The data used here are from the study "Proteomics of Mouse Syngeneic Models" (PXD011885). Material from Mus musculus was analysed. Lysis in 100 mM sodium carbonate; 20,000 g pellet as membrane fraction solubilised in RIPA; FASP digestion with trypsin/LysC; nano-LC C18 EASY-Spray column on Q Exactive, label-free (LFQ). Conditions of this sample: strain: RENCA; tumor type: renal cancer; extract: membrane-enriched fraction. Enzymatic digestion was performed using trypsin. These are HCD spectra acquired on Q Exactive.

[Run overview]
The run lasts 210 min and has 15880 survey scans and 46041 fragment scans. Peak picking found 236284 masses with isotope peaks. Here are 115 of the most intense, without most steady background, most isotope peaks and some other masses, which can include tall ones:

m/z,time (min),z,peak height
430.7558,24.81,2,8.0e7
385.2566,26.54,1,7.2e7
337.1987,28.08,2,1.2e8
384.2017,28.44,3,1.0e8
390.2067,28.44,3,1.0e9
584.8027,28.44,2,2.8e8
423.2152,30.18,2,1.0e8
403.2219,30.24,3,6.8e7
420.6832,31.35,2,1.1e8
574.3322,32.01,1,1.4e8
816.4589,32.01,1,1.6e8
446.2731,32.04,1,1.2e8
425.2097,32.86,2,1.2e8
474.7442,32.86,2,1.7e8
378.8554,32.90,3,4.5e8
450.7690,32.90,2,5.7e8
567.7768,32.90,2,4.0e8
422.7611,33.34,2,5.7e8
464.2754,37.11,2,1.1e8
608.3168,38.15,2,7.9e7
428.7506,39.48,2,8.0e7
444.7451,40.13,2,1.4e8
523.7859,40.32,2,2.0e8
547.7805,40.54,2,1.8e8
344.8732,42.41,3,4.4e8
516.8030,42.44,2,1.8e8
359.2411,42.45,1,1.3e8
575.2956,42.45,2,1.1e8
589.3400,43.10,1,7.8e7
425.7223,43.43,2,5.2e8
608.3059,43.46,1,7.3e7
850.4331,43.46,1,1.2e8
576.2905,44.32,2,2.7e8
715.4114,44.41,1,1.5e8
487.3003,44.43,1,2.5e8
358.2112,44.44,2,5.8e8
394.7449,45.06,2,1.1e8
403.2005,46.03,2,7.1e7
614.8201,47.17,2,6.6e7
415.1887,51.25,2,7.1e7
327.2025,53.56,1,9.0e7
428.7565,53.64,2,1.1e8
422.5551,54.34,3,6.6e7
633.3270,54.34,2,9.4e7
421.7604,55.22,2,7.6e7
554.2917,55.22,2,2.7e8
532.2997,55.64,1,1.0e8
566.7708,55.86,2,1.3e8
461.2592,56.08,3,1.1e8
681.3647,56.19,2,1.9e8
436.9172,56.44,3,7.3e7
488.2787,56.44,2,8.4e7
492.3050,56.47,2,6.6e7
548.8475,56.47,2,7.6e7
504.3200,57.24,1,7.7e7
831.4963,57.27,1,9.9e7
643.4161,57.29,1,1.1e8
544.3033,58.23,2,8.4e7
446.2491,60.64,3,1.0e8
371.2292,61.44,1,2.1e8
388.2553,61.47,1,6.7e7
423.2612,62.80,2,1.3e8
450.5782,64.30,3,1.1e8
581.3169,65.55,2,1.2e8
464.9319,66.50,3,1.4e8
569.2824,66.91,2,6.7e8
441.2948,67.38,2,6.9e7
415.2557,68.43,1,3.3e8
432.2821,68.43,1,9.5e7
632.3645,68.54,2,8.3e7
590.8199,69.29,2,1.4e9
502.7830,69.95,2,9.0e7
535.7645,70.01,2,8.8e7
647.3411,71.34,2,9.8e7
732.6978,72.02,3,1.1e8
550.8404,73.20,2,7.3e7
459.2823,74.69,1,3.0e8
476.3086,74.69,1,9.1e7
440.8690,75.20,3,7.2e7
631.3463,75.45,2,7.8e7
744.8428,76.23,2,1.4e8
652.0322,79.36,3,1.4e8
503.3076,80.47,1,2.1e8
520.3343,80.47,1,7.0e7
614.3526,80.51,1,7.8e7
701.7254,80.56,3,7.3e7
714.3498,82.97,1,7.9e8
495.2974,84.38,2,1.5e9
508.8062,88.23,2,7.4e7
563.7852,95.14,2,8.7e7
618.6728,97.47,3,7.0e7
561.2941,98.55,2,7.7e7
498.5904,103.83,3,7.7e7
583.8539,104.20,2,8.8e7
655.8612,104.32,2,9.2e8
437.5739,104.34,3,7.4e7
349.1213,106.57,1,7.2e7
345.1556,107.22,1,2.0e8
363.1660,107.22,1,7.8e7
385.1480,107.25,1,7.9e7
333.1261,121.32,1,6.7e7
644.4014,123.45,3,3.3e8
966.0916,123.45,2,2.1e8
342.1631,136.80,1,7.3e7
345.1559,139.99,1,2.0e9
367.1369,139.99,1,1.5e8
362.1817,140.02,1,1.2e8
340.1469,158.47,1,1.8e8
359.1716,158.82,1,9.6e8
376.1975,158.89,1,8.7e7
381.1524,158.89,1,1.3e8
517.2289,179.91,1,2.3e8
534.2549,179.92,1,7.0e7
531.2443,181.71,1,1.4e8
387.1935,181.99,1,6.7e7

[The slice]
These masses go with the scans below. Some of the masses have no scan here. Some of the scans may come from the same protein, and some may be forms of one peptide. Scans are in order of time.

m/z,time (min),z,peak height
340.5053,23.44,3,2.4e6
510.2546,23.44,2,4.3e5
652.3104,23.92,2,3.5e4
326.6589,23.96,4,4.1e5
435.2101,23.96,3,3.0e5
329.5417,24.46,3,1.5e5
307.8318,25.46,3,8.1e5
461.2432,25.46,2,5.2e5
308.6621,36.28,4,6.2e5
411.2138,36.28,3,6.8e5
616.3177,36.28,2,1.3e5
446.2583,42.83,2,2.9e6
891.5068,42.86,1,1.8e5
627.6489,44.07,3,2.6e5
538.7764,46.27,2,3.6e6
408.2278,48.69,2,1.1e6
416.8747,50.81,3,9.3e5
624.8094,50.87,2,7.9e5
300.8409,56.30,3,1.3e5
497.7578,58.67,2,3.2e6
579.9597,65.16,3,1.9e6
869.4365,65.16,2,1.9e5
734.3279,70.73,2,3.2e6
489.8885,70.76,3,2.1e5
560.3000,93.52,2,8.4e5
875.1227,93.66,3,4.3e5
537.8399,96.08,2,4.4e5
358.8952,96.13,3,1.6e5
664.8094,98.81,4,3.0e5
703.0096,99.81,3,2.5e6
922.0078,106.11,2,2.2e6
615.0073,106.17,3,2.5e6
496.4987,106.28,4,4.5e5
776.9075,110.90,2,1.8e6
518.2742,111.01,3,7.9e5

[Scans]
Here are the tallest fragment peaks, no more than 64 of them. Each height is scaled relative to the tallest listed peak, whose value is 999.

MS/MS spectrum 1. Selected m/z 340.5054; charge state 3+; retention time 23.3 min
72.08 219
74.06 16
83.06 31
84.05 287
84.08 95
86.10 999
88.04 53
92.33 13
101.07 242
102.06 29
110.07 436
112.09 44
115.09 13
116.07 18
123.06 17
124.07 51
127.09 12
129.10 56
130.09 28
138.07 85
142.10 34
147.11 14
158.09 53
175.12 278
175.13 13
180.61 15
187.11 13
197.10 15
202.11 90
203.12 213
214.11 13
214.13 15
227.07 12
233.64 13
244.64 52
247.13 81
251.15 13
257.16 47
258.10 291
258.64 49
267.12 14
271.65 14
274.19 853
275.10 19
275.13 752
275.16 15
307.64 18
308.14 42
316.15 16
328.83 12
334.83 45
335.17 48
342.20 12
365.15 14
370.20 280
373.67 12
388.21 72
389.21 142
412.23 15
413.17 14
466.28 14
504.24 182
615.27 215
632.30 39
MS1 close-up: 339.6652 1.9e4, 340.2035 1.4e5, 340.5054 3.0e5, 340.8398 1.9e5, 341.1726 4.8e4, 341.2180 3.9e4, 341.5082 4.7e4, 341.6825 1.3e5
What each peak is: y(1) at 175.12, y(2) at 274.19, y(3) at 389.21, y(4) at 504.24, y(5) at 632.30, b(2) at 275.13, b(2)++ at 138.07, b(3) at 388.21, b(4)++ at 258.64, b(5)++ at 316.15, b(6)++ at 373.67, y(1)-NH3 at 158.09, y(2)-NH3 at 257.16, y(5)-NH3 at 615.27, y(5)-NH3++ at 308.14, b(3)-H2O at 370.20, b(5)-NH3++ at 307.64, b(6)-NH3++ at 365.15, a(2) at 247.13, prec-NH3+++ at 334.83, internal HL at 251.15, immonium V at 72.08, immonium Q-NH3 at 84.05, immonium L/I at 86.10, immonium D at 88.04, immonium Q at 101.07, immonium H at 110.07, immonium R-NH3 at 112.09, prec-NH3+++ isotope at 335.17
Assignment: HHLQDDVR
Certainty: secure, 99%
From: Prostaglandin E synthase 2 (Ptges2, Q8BWM0)

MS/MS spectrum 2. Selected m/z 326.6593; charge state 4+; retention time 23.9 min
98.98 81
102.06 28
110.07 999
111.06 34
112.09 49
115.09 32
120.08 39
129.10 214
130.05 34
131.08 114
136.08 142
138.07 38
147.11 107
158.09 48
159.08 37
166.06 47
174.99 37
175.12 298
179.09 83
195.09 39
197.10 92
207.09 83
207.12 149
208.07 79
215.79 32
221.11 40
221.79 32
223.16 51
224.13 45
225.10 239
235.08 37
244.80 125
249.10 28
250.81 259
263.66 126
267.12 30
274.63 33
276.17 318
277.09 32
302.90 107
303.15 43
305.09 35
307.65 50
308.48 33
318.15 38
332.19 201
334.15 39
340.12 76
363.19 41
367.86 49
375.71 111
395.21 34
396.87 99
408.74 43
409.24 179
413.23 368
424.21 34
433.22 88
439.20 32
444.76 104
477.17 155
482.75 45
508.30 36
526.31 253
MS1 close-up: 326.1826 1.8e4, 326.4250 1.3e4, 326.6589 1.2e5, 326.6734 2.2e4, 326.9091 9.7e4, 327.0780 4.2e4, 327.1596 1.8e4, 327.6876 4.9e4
What each peak is: y(1) at 175.12, y(2) at 276.17, y(3) at 413.23, y(3)++ at 207.12, y(4) at 526.31, y(4)++ at 263.66, y(5)++ at 332.19, y(5)+++ at 221.79, y(6)++ at 375.71, y(6)+++ at 250.81, y(7)++ at 433.22, y(8)++ at 482.75, y(9)+++ at 367.86, y(10)+++ at 396.87, b(3) at 340.12, b(4) at 439.20, y(1)-NH3 at 158.09, y(3)-H2O at 395.21, y(4)-H2O at 508.30, y(7)-H2O++ at 424.21, internal SH-CO at 197.10, internal SH-H2O at 207.09, internal SH at 225.10, immonium H at 110.07, immonium R-NH3 at 112.09
Assignment: DSHVDSHLHTR
Certainty: secure, 99%
From: Aminomethyltransferase, mitochondrial (Amt, Q8CFA2)

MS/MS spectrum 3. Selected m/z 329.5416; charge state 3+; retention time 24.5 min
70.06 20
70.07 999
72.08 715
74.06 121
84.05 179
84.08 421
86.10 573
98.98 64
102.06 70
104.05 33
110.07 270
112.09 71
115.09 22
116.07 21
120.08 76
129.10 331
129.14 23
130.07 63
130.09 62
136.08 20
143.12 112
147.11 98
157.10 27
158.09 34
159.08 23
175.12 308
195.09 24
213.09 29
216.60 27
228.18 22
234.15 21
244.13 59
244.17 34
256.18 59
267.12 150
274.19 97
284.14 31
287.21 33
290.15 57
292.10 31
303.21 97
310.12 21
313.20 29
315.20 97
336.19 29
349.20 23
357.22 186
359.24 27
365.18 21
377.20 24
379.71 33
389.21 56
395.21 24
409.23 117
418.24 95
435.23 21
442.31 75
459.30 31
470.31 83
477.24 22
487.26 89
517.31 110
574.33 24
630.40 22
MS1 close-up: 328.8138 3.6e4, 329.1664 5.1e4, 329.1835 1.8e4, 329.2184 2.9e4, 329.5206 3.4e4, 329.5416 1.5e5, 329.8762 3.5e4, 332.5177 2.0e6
What each peak is: y(1) at 147.11, y(1)++ at 74.06, y(2) at 303.21, y(3) at 418.24, y(4) at 517.31, y(5) at 630.40, b(2) at 256.18, b(3) at 357.22, b(4) at 470.31, y(1)-H2O at 129.10, y(1)-NH3 at 130.09, b(2)-NH3++ at 120.08, a(2) at 228.18, a(4) at 442.31, immonium V at 72.08, immonium K-NH3 at 84.08, immonium L/I at 86.10, immonium R-NH3 at 112.09
Assignment: RVTLVDRK
Certainty: probable, 90%
From: Syntaxin-8 (Stx8, O88983)

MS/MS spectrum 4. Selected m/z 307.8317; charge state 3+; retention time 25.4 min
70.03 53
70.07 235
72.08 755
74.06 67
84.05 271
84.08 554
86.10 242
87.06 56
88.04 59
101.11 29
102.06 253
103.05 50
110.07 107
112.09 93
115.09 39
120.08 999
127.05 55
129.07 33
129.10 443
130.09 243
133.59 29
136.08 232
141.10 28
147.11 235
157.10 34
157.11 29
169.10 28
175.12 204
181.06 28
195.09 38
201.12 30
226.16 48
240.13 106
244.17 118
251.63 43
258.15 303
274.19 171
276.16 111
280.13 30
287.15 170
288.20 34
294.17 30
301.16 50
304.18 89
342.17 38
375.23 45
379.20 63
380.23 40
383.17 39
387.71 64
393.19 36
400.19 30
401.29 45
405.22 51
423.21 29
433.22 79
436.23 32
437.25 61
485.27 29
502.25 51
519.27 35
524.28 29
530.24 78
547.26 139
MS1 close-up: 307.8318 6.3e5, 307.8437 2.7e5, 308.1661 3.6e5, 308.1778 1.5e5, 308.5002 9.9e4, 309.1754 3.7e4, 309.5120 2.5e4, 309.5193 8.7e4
What each peak is: y(1) at 147.11, y(1)++ at 74.06, y(2) at 276.16, y(3) at 375.23, y(6)++ at 387.71, b(2) at 304.18, b(3) at 433.22, b(4) at 547.26, y(1)-H2O at 129.10, y(1)-NH3 at 130.09, y(2)-H2O at 258.15, y(6)-NH3++ at 379.20, b(2)-NH3 at 287.15, b(4)-NH3 at 530.24, a(3) at 405.22, a(4) at 519.27, internal REN at 400.19, immonium V at 72.08, immonium E-H2O at 84.05, immonium K-NH3 at 84.08, immonium N at 87.06, immonium K at 101.11, immonium E at 102.06, immonium R-NH3 at 112.09, immonium F at 120.08
Assignment: FRENVEK
Certainty: secure, 99%
From: Transmembrane 9 superfamily member 1 (Tm9sf1, Q9DBU0)

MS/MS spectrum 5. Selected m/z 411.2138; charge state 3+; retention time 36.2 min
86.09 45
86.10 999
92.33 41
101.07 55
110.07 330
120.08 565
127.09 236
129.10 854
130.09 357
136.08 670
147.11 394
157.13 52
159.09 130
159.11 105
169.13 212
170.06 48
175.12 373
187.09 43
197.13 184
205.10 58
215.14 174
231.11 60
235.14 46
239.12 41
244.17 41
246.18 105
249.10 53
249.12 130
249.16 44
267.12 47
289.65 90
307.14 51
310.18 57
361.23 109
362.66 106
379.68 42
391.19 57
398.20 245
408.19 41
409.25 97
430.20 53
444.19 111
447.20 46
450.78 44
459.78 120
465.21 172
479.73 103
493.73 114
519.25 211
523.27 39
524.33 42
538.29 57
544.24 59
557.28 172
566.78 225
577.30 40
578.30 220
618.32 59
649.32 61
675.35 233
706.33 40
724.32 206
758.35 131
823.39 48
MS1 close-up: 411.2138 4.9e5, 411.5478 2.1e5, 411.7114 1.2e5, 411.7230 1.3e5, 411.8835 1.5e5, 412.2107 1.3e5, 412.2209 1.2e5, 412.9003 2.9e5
What each peak is: y(1) at 147.11, y(2) at 246.18, y(3) at 409.25, y(5) at 675.35, y(8)++ at 566.78, b(4) at 557.28, b(6) at 823.39, b(7)++ at 493.73, y(1)-H2O at 129.10, y(1)-NH3 at 130.09, immonium H at 110.07, immonium Y at 136.08, immonium W at 159.09
Assignment: VWRDEHYVK
Certainty: secure, 99%
From: Transferrin receptor protein 1 (Tfrc, Q62351)

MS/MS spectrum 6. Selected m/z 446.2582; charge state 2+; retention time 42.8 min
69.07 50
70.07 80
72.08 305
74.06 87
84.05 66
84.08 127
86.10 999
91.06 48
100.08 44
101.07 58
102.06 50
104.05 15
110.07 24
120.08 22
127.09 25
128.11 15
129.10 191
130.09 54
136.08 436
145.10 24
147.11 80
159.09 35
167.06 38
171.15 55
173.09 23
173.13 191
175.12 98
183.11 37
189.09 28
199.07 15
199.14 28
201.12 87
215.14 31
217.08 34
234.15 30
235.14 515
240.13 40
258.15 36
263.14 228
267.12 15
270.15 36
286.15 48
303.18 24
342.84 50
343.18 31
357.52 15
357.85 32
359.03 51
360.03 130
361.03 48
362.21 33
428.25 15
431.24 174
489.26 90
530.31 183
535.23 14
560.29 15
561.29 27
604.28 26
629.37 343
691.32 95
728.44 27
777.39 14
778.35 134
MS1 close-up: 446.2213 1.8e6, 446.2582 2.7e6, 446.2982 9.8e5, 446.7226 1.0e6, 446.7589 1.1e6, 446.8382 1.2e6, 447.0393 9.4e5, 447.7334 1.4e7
What each peak is: y(1) at 175.12, y(2) at 303.18, y(4) at 431.24, y(5) at 530.31, y(6) at 629.37, y(7) at 728.44, b(2) at 263.14, b(3) at 362.21, y(2)-NH3 at 286.15, a(2) at 235.14, internal VV-CO at 171.15, internal VV at 199.14, immonium V at 72.08, immonium Q-NH3 at 84.05, immonium Q at 101.07, immonium Y at 136.08
Assignment: YVVVGAQR
Certainty: secure, 99%
From: Transferrin receptor protein 1 (Tfrc, Q62351)

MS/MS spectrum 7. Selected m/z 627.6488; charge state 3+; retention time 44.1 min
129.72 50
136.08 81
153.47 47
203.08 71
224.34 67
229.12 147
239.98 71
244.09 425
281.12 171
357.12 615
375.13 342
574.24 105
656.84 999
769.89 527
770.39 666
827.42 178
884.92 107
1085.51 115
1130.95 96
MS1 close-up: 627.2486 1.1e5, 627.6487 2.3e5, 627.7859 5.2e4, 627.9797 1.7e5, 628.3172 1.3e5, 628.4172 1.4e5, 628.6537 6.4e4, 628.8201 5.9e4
What each peak is: y(12)++ at 656.84, y(14)++ at 769.89, b(2) at 229.12, y(7)-NH3 at 827.42, y(10)-NH3 at 1085.51, y(14)++ isotope at 770.39
Assignment: LDNPEPISNGRPQSNSR
Certainty: uncertain, 60%
From: Presenilin-1 (Psen1, P49769), if the peptide is right

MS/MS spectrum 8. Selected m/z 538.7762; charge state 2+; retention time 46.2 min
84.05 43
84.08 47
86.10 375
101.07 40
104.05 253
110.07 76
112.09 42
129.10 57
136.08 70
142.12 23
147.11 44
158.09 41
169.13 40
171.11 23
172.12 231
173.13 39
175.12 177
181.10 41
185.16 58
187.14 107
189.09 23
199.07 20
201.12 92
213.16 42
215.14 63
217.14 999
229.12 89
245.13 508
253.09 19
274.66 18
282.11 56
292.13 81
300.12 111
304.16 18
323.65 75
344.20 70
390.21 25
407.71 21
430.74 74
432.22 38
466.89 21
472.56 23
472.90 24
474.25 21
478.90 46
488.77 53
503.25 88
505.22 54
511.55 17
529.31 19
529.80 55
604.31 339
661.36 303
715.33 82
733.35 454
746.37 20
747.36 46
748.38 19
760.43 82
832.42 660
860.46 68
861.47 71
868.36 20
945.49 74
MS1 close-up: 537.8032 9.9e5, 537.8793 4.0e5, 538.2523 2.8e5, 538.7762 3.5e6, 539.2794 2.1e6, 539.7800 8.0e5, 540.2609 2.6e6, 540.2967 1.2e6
What each peak is: y(1) at 175.12, y(2) at 304.16, y(3) at 432.22, y(4) at 503.25, y(5) at 604.31, y(6) at 733.35, y(7) at 832.42, y(8) at 945.49, b(2) at 245.13, b(3) at 344.20, y(1)-NH3 at 158.09, y(6)-H2O at 715.33, y(7)-H2O++ at 407.71, a(2) at 217.14, internal LV-CO at 185.16, internal VE-CO at 201.12, internal LV at 213.16, internal VE at 229.12, immonium E-H2O at 84.05, immonium L/I at 86.10, immonium Q at 101.07, immonium M at 104.05, immonium R-NH3 at 112.09
Assignment: MLVETAQER
Certainty: secure, 99%
From: Presenilin-1 (Psen1, P49769) (or a close relative)

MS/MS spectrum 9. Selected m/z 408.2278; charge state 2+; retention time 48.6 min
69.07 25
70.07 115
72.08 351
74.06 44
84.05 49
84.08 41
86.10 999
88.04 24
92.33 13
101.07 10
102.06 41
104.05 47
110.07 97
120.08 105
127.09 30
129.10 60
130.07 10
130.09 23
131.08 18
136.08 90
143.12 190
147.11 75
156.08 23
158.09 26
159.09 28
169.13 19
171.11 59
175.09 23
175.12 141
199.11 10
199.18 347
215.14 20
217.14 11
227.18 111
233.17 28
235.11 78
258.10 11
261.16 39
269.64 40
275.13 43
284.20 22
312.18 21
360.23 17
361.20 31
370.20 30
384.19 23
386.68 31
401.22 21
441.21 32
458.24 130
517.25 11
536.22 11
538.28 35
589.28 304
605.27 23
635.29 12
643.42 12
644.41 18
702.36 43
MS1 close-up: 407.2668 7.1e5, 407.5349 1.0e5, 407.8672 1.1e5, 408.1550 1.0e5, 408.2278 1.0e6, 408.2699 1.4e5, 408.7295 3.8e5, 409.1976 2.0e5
What each peak is: y(1) at 175.12, y(3) at 401.22, y(4) at 458.24, y(5) at 589.28, y(6) at 702.36, b(2) at 227.18, y(1)-NH3 at 158.09, y(3)-NH3 at 384.19, y(4)-NH3 at 441.21, a(2) at 199.18, immonium P at 70.07, immonium E-H2O at 84.05, immonium L/I at 86.10, immonium E at 102.06, immonium M at 104.05
Assignment: ILMGPER
Certainty: secure, 99%
From: ATP-dependent zinc metalloprotease YME1L1 (Yme1l1, O88967)

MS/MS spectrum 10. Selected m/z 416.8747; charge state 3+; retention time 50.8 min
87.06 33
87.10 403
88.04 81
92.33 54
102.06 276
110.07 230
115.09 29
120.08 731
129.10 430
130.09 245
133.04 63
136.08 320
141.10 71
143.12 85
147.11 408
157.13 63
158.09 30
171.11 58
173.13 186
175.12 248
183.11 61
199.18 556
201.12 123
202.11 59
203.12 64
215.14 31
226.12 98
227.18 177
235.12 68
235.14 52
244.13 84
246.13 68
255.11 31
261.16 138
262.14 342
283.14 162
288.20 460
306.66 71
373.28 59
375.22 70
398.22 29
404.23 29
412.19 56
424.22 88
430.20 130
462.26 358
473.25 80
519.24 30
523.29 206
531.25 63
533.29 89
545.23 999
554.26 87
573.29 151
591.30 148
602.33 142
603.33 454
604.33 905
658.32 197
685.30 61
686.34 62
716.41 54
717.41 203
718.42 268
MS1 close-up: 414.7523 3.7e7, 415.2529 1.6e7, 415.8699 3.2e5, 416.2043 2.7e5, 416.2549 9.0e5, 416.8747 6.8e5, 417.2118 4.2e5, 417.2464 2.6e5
What each peak is: y(1) at 147.11, y(2) at 262.14, y(3) at 375.22, y(4) at 462.26, y(5) at 591.30, b(4) at 430.20, b(5) at 545.23, b(6) at 658.32, y(1)-H2O at 129.10, y(1)-NH3 at 130.09, y(2)-H2O at 244.13, y(5)-H2O at 573.29, b(2)-NH3 at 255.11, b(4)-H2O at 412.19, a(1) at 88.04, immonium E at 102.06
Assignment: DRGTDLESLDK
Certainty: secure, 99%
From: ATP-dependent zinc metalloprotease YME1L1 (Yme1l1, O88967)

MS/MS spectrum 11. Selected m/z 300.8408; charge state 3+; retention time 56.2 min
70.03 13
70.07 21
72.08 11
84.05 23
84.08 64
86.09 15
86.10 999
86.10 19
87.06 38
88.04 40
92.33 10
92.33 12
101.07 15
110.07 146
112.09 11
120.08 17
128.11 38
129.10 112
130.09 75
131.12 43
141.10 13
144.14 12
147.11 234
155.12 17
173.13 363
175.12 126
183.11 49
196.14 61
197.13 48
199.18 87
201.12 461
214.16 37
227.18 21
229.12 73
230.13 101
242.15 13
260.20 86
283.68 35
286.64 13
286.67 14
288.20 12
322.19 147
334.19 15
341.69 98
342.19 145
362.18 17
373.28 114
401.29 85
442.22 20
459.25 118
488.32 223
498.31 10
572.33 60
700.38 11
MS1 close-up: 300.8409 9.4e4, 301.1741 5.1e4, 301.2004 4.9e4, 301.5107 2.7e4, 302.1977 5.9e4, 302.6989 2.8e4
What each peak is: y(1) at 175.12, y(2) at 322.19, y(3) at 459.25, y(3)++ at 230.13, y(4) at 572.33, y(4)++ at 286.67, b(2) at 201.12, y(3)-NH3 at 442.22, y(5)-NH3++ at 342.19, b(2)-H2O at 183.11, a(2) at 173.13, internal LQ-CO at 214.16, internal LQ at 242.15, immonium Q-NH3 at 84.05, immonium L/I at 86.10, immonium Q at 101.07, immonium H at 110.07, immonium R-NH3 at 112.09, immonium F at 120.08
Assignment: SLQLHFR
Certainty: secure, 99%
From: Integrin alpha-5 (Itga5, P11688)

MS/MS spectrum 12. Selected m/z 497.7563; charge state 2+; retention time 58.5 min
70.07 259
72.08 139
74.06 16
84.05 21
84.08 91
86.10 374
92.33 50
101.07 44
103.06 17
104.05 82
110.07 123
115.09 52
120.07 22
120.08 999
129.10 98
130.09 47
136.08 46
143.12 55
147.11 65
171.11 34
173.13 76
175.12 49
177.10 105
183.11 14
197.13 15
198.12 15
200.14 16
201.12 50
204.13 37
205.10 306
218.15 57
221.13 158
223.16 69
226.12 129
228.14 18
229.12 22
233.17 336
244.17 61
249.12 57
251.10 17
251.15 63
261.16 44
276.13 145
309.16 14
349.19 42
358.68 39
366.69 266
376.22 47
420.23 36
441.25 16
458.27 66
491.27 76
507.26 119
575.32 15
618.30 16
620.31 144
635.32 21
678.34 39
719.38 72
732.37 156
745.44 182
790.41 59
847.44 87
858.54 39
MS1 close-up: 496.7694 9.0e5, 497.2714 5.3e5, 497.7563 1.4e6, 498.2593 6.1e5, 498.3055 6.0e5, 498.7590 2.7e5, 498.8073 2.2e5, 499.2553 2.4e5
What each peak is: y(1) at 147.11, y(2) at 218.15, y(3) at 349.19, y(4) at 420.23, y(5) at 491.27, y(6) at 620.31, y(7) at 719.38, y(8) at 790.41, y(9) at 847.44, b(2) at 205.10, b(3) at 276.13, y(1)-H2O at 129.10, y(1)-NH3 at 130.09, y(2)-H2O at 200.14, y(2)-NH3 at 201.12, a(2) at 177.10, internal AV-CO at 143.12, internal AV at 171.11, internal GAV at 228.14, internal VE at 229.12, immonium V at 72.08, immonium E-H2O at 84.05, immonium K-NH3 at 84.08, immonium M at 104.05, immonium F at 120.08
Assignment: FGAVEAAMAK
Certainty: secure, 99%
From: Prostaglandin E synthase 2 (Ptges2, Q8BWM0)
Further peaks fit a co-eluting peptide: FIPQMTAGK [z=2] - y(2) at 204.13, b(2) at 261.16, y(4) at 376.22, y(5) at 507.26, y(6) at 635.32, y(7) at 732.37

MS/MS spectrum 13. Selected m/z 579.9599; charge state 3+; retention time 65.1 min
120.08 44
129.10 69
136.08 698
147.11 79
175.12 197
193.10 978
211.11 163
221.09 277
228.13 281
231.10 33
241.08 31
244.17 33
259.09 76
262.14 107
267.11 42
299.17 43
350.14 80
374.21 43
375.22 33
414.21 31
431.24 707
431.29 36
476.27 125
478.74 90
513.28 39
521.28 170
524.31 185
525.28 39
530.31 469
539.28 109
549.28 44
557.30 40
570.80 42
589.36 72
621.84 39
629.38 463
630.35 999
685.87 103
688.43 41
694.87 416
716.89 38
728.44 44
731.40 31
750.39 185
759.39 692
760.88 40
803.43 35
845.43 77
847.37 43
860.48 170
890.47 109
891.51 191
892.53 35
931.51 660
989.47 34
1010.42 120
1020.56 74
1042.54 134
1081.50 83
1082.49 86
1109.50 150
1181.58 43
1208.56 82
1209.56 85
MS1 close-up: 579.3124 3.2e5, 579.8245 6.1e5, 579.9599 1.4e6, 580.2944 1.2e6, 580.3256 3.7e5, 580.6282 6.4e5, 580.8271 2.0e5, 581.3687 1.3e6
Relative to scan 6, the neutral mass is about 846.36 Da heavier. Shared peaks include scan 6's y(1), y(4), y(5), y(6) and y(7). Moved by the same mass: scan 6's b(2) to 1109.50 (b(9) here), b(3) to 1208.56 (b(10) here).
What each peak is: y(1) at 175.12, y(3) at 374.21, y(4) at 431.24, y(5) at 530.31, y(6) at 629.38, y(7) at 728.44, y(8) at 891.51, y(9)++ at 524.31, y(11)++ at 630.35, y(12)++ at 694.87, y(13)++ at 759.39, b(2) at 221.09, b(3) at 350.14, b(7) at 847.37, b(8) at 1010.42, b(9) at 1109.50, b(10) at 1208.56, y(4)-NH3 at 414.21, y(5)-NH3 at 513.28, y(11)-NH3++ at 621.84, y(12)-H2O++ at 685.87, y(13)-H2O++ at 750.39, a(2) at 193.10, a(9) at 1081.50, internal VGA at 228.13, internal EE-CO at 231.10, internal EE-H2O at 241.08, internal EE at 259.09, immonium Y at 136.08, b(10) isotope at 1209.56
Assignment: GYEEPDRYVVVGAQR
Certainty: secure, 99%
From: Transferrin receptor protein 1 (Tfrc, Q62351)

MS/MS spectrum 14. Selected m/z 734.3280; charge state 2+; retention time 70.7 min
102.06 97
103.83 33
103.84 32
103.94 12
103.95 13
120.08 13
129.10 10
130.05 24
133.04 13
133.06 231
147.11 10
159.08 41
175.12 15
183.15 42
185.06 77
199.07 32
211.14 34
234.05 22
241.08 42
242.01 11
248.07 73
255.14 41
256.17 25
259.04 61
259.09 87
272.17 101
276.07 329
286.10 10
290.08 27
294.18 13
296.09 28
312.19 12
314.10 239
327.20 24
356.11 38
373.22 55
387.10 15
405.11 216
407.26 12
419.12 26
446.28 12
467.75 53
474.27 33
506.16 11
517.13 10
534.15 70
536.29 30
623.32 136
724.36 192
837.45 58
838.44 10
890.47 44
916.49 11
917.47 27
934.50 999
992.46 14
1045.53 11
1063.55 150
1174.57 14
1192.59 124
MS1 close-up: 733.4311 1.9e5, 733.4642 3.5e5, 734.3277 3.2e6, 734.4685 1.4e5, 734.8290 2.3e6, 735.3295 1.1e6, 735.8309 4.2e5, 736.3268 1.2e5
What each peak is: y(1) at 175.12, y(2) at 272.17, y(3) at 373.22, y(4) at 536.29, y(5) at 623.32, y(6) at 724.36, y(7) at 837.45, y(8) at 934.50, y(8)++ at 467.75, y(9) at 1063.55, y(10) at 1192.59, b(2) at 276.07, b(3) at 405.11, b(4) at 534.15, y(2)-NH3 at 255.14, y(8)-H2O at 916.49, y(8)-NH3 at 917.47, y(9)-H2O at 1045.53, y(10)-H2O at 1174.57, b(3)-H2O at 387.10, a(2) at 248.07, a(4) at 506.16, internal PL-CO at 183.15, internal PL at 211.14, internal EE-H2O at 241.08, internal EE at 259.09, internal C(cam)E at 290.08, internal PLT-H2O at 294.18, internal PLT at 312.19, internal C(cam)EE at 419.12, immonium E at 102.06, immonium C(cam) at 133.04
Assignment: DC(cam)EEPLTSYTPR
Certainty: secure, 99%
From: Envelope glycoprotein (env, Q60589)

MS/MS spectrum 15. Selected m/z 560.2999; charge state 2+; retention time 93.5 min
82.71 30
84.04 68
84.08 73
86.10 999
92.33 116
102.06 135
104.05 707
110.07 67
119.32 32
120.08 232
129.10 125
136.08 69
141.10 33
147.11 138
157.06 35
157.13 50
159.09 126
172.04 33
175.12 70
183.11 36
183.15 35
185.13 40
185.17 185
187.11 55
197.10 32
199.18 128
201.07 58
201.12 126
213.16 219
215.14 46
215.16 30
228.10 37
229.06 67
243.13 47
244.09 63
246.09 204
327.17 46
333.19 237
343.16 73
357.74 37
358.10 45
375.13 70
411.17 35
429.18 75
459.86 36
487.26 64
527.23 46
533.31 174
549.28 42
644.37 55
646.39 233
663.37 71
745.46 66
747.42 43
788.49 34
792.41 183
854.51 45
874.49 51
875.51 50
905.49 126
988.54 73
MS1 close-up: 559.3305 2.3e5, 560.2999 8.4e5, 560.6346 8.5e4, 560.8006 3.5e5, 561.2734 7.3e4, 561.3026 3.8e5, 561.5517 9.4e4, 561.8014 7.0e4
What each peak is: y(1) at 147.11, y(2) at 333.19, y(4) at 533.31, y(5) at 646.39, y(6) at 745.46, y(7) at 874.49, y(8) at 988.54, b(2) at 246.09, b(3) at 375.13, y(1)-H2O at 129.10, b(2)-NH3 at 229.06, b(3)-NH3 at 358.10, internal IS-H2O at 183.11, internal VI-CO at 185.17, internal IS at 201.12, internal VI at 213.16, internal NE at 244.09, internal NEV at 343.16, immonium E-H2O at 84.04, immonium K-NH3 at 84.08, immonium L/I at 86.10, immonium E at 102.06, immonium M at 104.05, immonium W at 159.09
Assignment: MNEVISLWK
Certainty: secure, 99%
From: Spectrin alpha chain, non-erythrocytic 1 (Sptan1, P16546)

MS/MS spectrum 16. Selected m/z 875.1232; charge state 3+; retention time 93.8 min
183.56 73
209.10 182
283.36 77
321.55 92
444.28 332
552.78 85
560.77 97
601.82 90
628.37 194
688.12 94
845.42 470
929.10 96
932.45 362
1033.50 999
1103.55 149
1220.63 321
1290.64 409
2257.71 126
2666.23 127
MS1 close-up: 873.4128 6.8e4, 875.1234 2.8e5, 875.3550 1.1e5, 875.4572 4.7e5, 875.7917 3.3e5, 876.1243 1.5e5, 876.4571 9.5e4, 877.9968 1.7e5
What each peak is: y(4) at 444.28, y(6) at 628.37, y(8) at 845.42, y(9) at 932.45, y(10) at 1033.50, y(13) at 1290.64, b(2) at 209.10, b(12) at 1220.63, b(11)-H2O at 1103.55, b(12)-H2O++ at 601.82
Assignment: AHSPILNTEGTVIGTVTSGC(cam)PSPSLK
Certainty: probable, 90%
From: Aminomethyltransferase, mitochondrial (Amt, Q8CFA2)

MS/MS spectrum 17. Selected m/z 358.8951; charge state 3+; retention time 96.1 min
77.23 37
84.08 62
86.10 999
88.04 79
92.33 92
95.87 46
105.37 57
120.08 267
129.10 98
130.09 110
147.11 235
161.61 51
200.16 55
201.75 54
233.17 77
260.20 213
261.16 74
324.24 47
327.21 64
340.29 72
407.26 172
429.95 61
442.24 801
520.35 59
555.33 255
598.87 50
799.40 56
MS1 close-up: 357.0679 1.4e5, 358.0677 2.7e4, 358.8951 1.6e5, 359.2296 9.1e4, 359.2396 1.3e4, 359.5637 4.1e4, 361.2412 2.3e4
What each peak is: y(1) at 147.11, y(2) at 260.20, y(3) at 407.26, y(4) at 520.35, b(3) at 327.21, b(4) at 442.24, b(5) at 555.33, y(1)-H2O at 129.10, y(1)-NH3 at 130.09, internal LF-CO at 233.17, internal LF at 261.16, immonium K-NH3 at 84.08, immonium L/I at 86.10, immonium D at 88.04, immonium F at 120.08
Assignment: RGLDLLFLK
Certainty: secure, 99%
From: Envelope glycoprotein (env, Q60589) (or a close relative)

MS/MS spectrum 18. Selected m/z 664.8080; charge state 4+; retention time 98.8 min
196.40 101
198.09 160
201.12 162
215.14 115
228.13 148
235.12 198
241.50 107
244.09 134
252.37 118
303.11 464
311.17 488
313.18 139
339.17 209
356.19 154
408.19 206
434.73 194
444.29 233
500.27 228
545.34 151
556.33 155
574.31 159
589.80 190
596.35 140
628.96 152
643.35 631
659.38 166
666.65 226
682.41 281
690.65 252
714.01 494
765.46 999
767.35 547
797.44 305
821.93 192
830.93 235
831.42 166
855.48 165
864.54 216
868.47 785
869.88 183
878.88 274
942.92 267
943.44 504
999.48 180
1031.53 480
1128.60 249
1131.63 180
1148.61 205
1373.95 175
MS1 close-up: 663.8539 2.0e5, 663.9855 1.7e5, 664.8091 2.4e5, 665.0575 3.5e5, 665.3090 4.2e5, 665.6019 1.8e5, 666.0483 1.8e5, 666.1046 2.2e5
What each peak is: y(4) at 444.29, y(5) at 545.34, y(6) at 682.41, y(6)+++ at 228.13, y(7) at 797.44, y(8) at 868.47, y(8)++ at 434.73, y(9) at 1031.53, y(10)++ at 589.80, y(14)++ at 878.88, y(15)++ at 942.92, y(15)+++ at 628.96, y(16)++ at 999.48, y(16)+++ at 666.65, y(18)+++ at 714.01, y(19)+++ at 767.35, b(3) at 244.09, y(14)-H2O++ at 869.88, b(4)-H2O at 339.17, internal C(cam)AA at 303.11, internal LKEE at 500.27
Assignment: EGGLC(cam)AALKEEC(cam)C(cam)FYADHTGLVR
Certainty: uncertain, 50%
Competing matches: EGGLC(cam)AALKEEC(cam)C(cam)FYADHTGIVR [uncertain, 50%]
The I/L forms fit the peaks equally well.
From: Envelope glycoprotein (env, Q60589)

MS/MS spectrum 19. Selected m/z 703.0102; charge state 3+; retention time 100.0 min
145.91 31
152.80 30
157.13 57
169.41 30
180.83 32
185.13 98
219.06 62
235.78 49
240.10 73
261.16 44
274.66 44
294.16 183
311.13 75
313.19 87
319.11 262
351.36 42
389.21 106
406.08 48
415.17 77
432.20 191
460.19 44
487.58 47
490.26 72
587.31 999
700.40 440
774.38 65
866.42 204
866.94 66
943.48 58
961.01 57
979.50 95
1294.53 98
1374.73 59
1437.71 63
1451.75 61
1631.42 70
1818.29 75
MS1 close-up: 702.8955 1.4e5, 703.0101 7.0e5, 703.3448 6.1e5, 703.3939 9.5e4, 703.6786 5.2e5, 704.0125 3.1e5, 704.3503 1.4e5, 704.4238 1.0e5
What each peak is: nothing assigned
Assignment: no peptide assigned

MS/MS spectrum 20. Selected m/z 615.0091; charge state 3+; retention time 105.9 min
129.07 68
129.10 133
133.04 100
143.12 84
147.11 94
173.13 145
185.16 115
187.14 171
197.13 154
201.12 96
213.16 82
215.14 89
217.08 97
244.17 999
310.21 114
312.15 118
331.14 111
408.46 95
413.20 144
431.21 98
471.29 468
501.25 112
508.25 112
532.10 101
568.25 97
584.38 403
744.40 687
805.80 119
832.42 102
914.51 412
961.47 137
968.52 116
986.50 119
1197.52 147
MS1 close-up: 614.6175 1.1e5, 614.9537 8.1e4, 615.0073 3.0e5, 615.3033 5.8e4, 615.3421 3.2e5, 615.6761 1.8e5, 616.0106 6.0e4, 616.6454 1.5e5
What each peak is: y(1) at 147.11, y(2) at 244.17, y(5) at 471.29, y(6) at 584.38, y(9) at 914.51, b(2) at 215.14, b(7) at 744.40, b(10) at 986.50, y(1)-H2O at 129.10, b(2)-H2O at 197.13, b(3)-H2O at 310.21, b(10)-H2O at 968.52, a(2) at 187.14, internal GA at 129.07, internal LS-CO at 173.13, internal LS at 201.12, internal SE at 217.08, internal GLC(cam) at 331.14, internal TLSE at 431.21, immonium C(cam) at 133.04
Assignment: LTLSEVTGQGLC(cam)IGAVPK
Certainty: probable, 90%
From: Envelope glycoprotein (env, Q60589)

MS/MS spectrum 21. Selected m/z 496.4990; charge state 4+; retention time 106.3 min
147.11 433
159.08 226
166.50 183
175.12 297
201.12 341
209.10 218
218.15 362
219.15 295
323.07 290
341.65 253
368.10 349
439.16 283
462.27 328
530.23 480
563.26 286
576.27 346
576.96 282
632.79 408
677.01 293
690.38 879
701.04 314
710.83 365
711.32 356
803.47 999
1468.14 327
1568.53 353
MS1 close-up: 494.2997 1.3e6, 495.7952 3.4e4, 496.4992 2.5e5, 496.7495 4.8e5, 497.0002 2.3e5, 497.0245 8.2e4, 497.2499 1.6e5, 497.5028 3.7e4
What each peak is: y(1) at 147.11, y(2) at 218.15, y(4) at 462.27, y(6) at 690.38, y(7) at 803.47, b(2) at 159.08, y(2)-NH3 at 201.12, b(6)-H2O at 563.26, internal AH at 209.10
Assignment: TGVHDADFEAHIIDMLAK
Certainty: probable, 90%
From: CMP-N-acetylneuraminate-beta-galactosamide-alpha-2,3-sialyltransferase 2 (St3gal2, Q11204)

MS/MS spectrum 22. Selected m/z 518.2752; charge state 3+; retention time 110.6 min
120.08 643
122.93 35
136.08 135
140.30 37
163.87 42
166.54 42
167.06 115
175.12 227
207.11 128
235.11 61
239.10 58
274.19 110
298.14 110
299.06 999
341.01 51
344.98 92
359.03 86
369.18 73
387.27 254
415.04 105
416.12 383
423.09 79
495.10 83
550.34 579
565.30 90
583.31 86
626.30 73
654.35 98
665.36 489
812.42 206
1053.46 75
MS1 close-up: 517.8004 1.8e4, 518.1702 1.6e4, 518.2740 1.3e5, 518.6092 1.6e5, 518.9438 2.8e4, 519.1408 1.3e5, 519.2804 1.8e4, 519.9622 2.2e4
What each peak is: y(1) at 175.12, y(2) at 274.19, y(3) at 387.27, y(4) at 550.34, y(5) at 665.36, b(6) at 583.31, b(7) at 654.35, b(6)-H2O at 565.30, internal SF-CO at 207.11, internal SF at 235.11, internal PAE at 298.14, internal PAEA at 369.18, immonium F at 120.08, immonium Y at 136.08
Assignment: TPAEALASFDYIVR
Certainty: secure, 99%
From: Prostaglandin E synthase 2 (Ptges2, Q8BWM0)

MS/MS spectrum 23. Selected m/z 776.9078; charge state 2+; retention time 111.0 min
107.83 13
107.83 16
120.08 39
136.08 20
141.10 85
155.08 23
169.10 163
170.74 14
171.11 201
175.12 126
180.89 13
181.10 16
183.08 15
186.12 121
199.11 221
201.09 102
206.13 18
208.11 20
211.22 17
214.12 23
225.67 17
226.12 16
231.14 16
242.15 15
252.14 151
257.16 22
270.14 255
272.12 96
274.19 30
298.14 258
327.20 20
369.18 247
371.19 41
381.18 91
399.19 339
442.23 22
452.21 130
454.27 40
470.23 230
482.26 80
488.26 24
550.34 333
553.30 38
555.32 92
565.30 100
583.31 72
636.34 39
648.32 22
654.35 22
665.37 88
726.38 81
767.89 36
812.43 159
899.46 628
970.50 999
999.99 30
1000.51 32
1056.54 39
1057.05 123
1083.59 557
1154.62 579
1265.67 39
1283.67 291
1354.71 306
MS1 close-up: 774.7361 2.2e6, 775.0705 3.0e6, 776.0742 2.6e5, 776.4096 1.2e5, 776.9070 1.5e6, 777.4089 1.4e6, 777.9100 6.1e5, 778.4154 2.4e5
Same neutral mass as scan 22, at another charge and at about the same time. The peaks in common include scan 22's b(6), b(7), y(1), y(2), y(4) and y(5).
What each peak is: y(1) at 175.12, y(2) at 274.19, y(4) at 550.34, y(5) at 665.37, y(6) at 812.43, y(7) at 899.46, y(8) at 970.50, y(9) at 1083.59, y(10) at 1154.62, y(11) at 1283.67, y(12) at 1354.71, y(13)++ at 726.38, b(2) at 199.11, b(3) at 270.14, b(4) at 399.19, b(5) at 470.23, b(6) at 583.31, b(7) at 654.35, y(2)-NH3 at 257.16, y(11)-H2O at 1265.67, b(2)-H2O at 181.10, b(3)-H2O at 252.14, b(4)-H2O at 381.18, b(5)-H2O at 452.21, b(6)-H2O at 565.30, b(7)-H2O at 636.34, a(2) at 171.11, a(3) at 242.15, a(4) at 371.19, a(5) at 442.23, a(6) at 555.32, prec-H2O++ at 767.89, internal PA-CO at 141.10, internal PA at 169.10, internal AE-H2O at 183.08, internal AE at 201.09, internal AEA at 272.12, internal PAE at 298.14, internal PAEA at 369.18, internal PAEAL at 482.26, internal PAEALA at 553.30, immonium F at 120.08, immonium Y at 136.08
Assignment: TPAEALASFDYIVR
Certainty: secure, 99%
From: Prostaglandin E synthase 2 (Ptges2, Q8BWM0)

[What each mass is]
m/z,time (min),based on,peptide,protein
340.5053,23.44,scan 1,HHLQDDVR,Ptges2
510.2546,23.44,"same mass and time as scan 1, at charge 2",HHLQDDVR,Ptges2
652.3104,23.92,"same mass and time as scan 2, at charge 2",DSHVDSHLHTR,Amt
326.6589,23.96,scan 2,DSHVDSHLHTR,Amt
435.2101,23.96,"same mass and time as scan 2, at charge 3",DSHVDSHLHTR,Amt
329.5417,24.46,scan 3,RVTLVDRK,Stx8
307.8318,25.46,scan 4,FRENVEK,Tm9sf1
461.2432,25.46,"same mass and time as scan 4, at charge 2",FRENVEK,Tm9sf1
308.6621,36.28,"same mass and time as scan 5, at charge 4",VWRDEHYVK,Tfrc
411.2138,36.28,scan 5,VWRDEHYVK,Tfrc
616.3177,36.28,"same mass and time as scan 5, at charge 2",VWRDEHYVK,Tfrc
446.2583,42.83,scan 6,YVVVGAQR,Tfrc
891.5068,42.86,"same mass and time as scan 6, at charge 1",YVVVGAQR,Tfrc
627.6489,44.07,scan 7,LDNPEPISNGRPQSNSR (uncertain),"Psen1, if the peptide is right"
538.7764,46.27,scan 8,MLVETAQER,Psen1 (or a close relative)
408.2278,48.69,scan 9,ILMGPER,Yme1l1
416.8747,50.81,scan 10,DRGTDLESLDK,Yme1l1
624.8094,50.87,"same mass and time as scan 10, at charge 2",DRGTDLESLDK,Yme1l1
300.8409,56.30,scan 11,SLQLHFR,Itga5
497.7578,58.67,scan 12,FGAVEAAMAK,Ptges2
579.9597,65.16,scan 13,GYEEPDRYVVVGAQR,Tfrc
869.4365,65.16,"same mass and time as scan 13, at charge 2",GYEEPDRYVVVGAQR,Tfrc
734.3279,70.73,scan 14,DC(cam)EEPLTSYTPR,env
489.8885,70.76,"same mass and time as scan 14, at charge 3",DC(cam)EEPLTSYTPR,env
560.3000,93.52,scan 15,MNEVISLWK,Sptan1
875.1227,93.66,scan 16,AHSPILNTEGTVIGTVTSGC(cam)PSPSLK,Amt
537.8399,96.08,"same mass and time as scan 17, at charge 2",RGLDLLFLK,env (or a close relative)
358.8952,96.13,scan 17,RGLDLLFLK,env (or a close relative)
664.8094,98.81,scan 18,EGGLC(cam)AALKEEC(cam)C(cam)FYADHTGLVR (I or L uncertain),env
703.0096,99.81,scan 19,unlabelled,-
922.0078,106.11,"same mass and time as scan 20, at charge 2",LTLSEVTGQGLC(cam)IGAVPK,env
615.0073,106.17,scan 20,LTLSEVTGQGLC(cam)IGAVPK,env
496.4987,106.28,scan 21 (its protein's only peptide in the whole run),TGVHDADFEAHIIDMLAK,St3gal2 (rests on one peptide)
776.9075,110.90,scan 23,TPAEALASFDYIVR,Ptges2
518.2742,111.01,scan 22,TPAEALASFDYIVR,Ptges2

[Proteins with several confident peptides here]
- Scans 1, 12, 22 and 23: 3 peptides of Prostaglandin E synthase 2 (Ptges2, Q8BWM0). These scans cover residues 252-265, 269-278 and 296-303 of its 384 residues.
- Scans 2 and 16: 2 peptides of Aminomethyltransferase, mitochondrial (Amt, Q8CFA2). These scans cover residues 63-73 and 332-357 of its 403 residues.
- Scans 5, 6 and 13: 3 peptides of Transferrin receptor protein 1 (Tfrc, Q62351). These scans cover residues 183-191 and 397-411 of its 763 residues.
- Scans 9 and 10: 2 peptides of ATP-dependent zinc metalloprotease YME1L1 (Yme1l1, O88967). These scans cover residues 185-195 and 519-525 of its 715 residues.
- Scans 14, 17, 18 and 20: 4 peptides of Envelope glycoprotein (env, Q60589). These scans cover residues 117-128, 375-392 and 543-574 of its 669 residues. 1 of the peptides could also come from a close relative.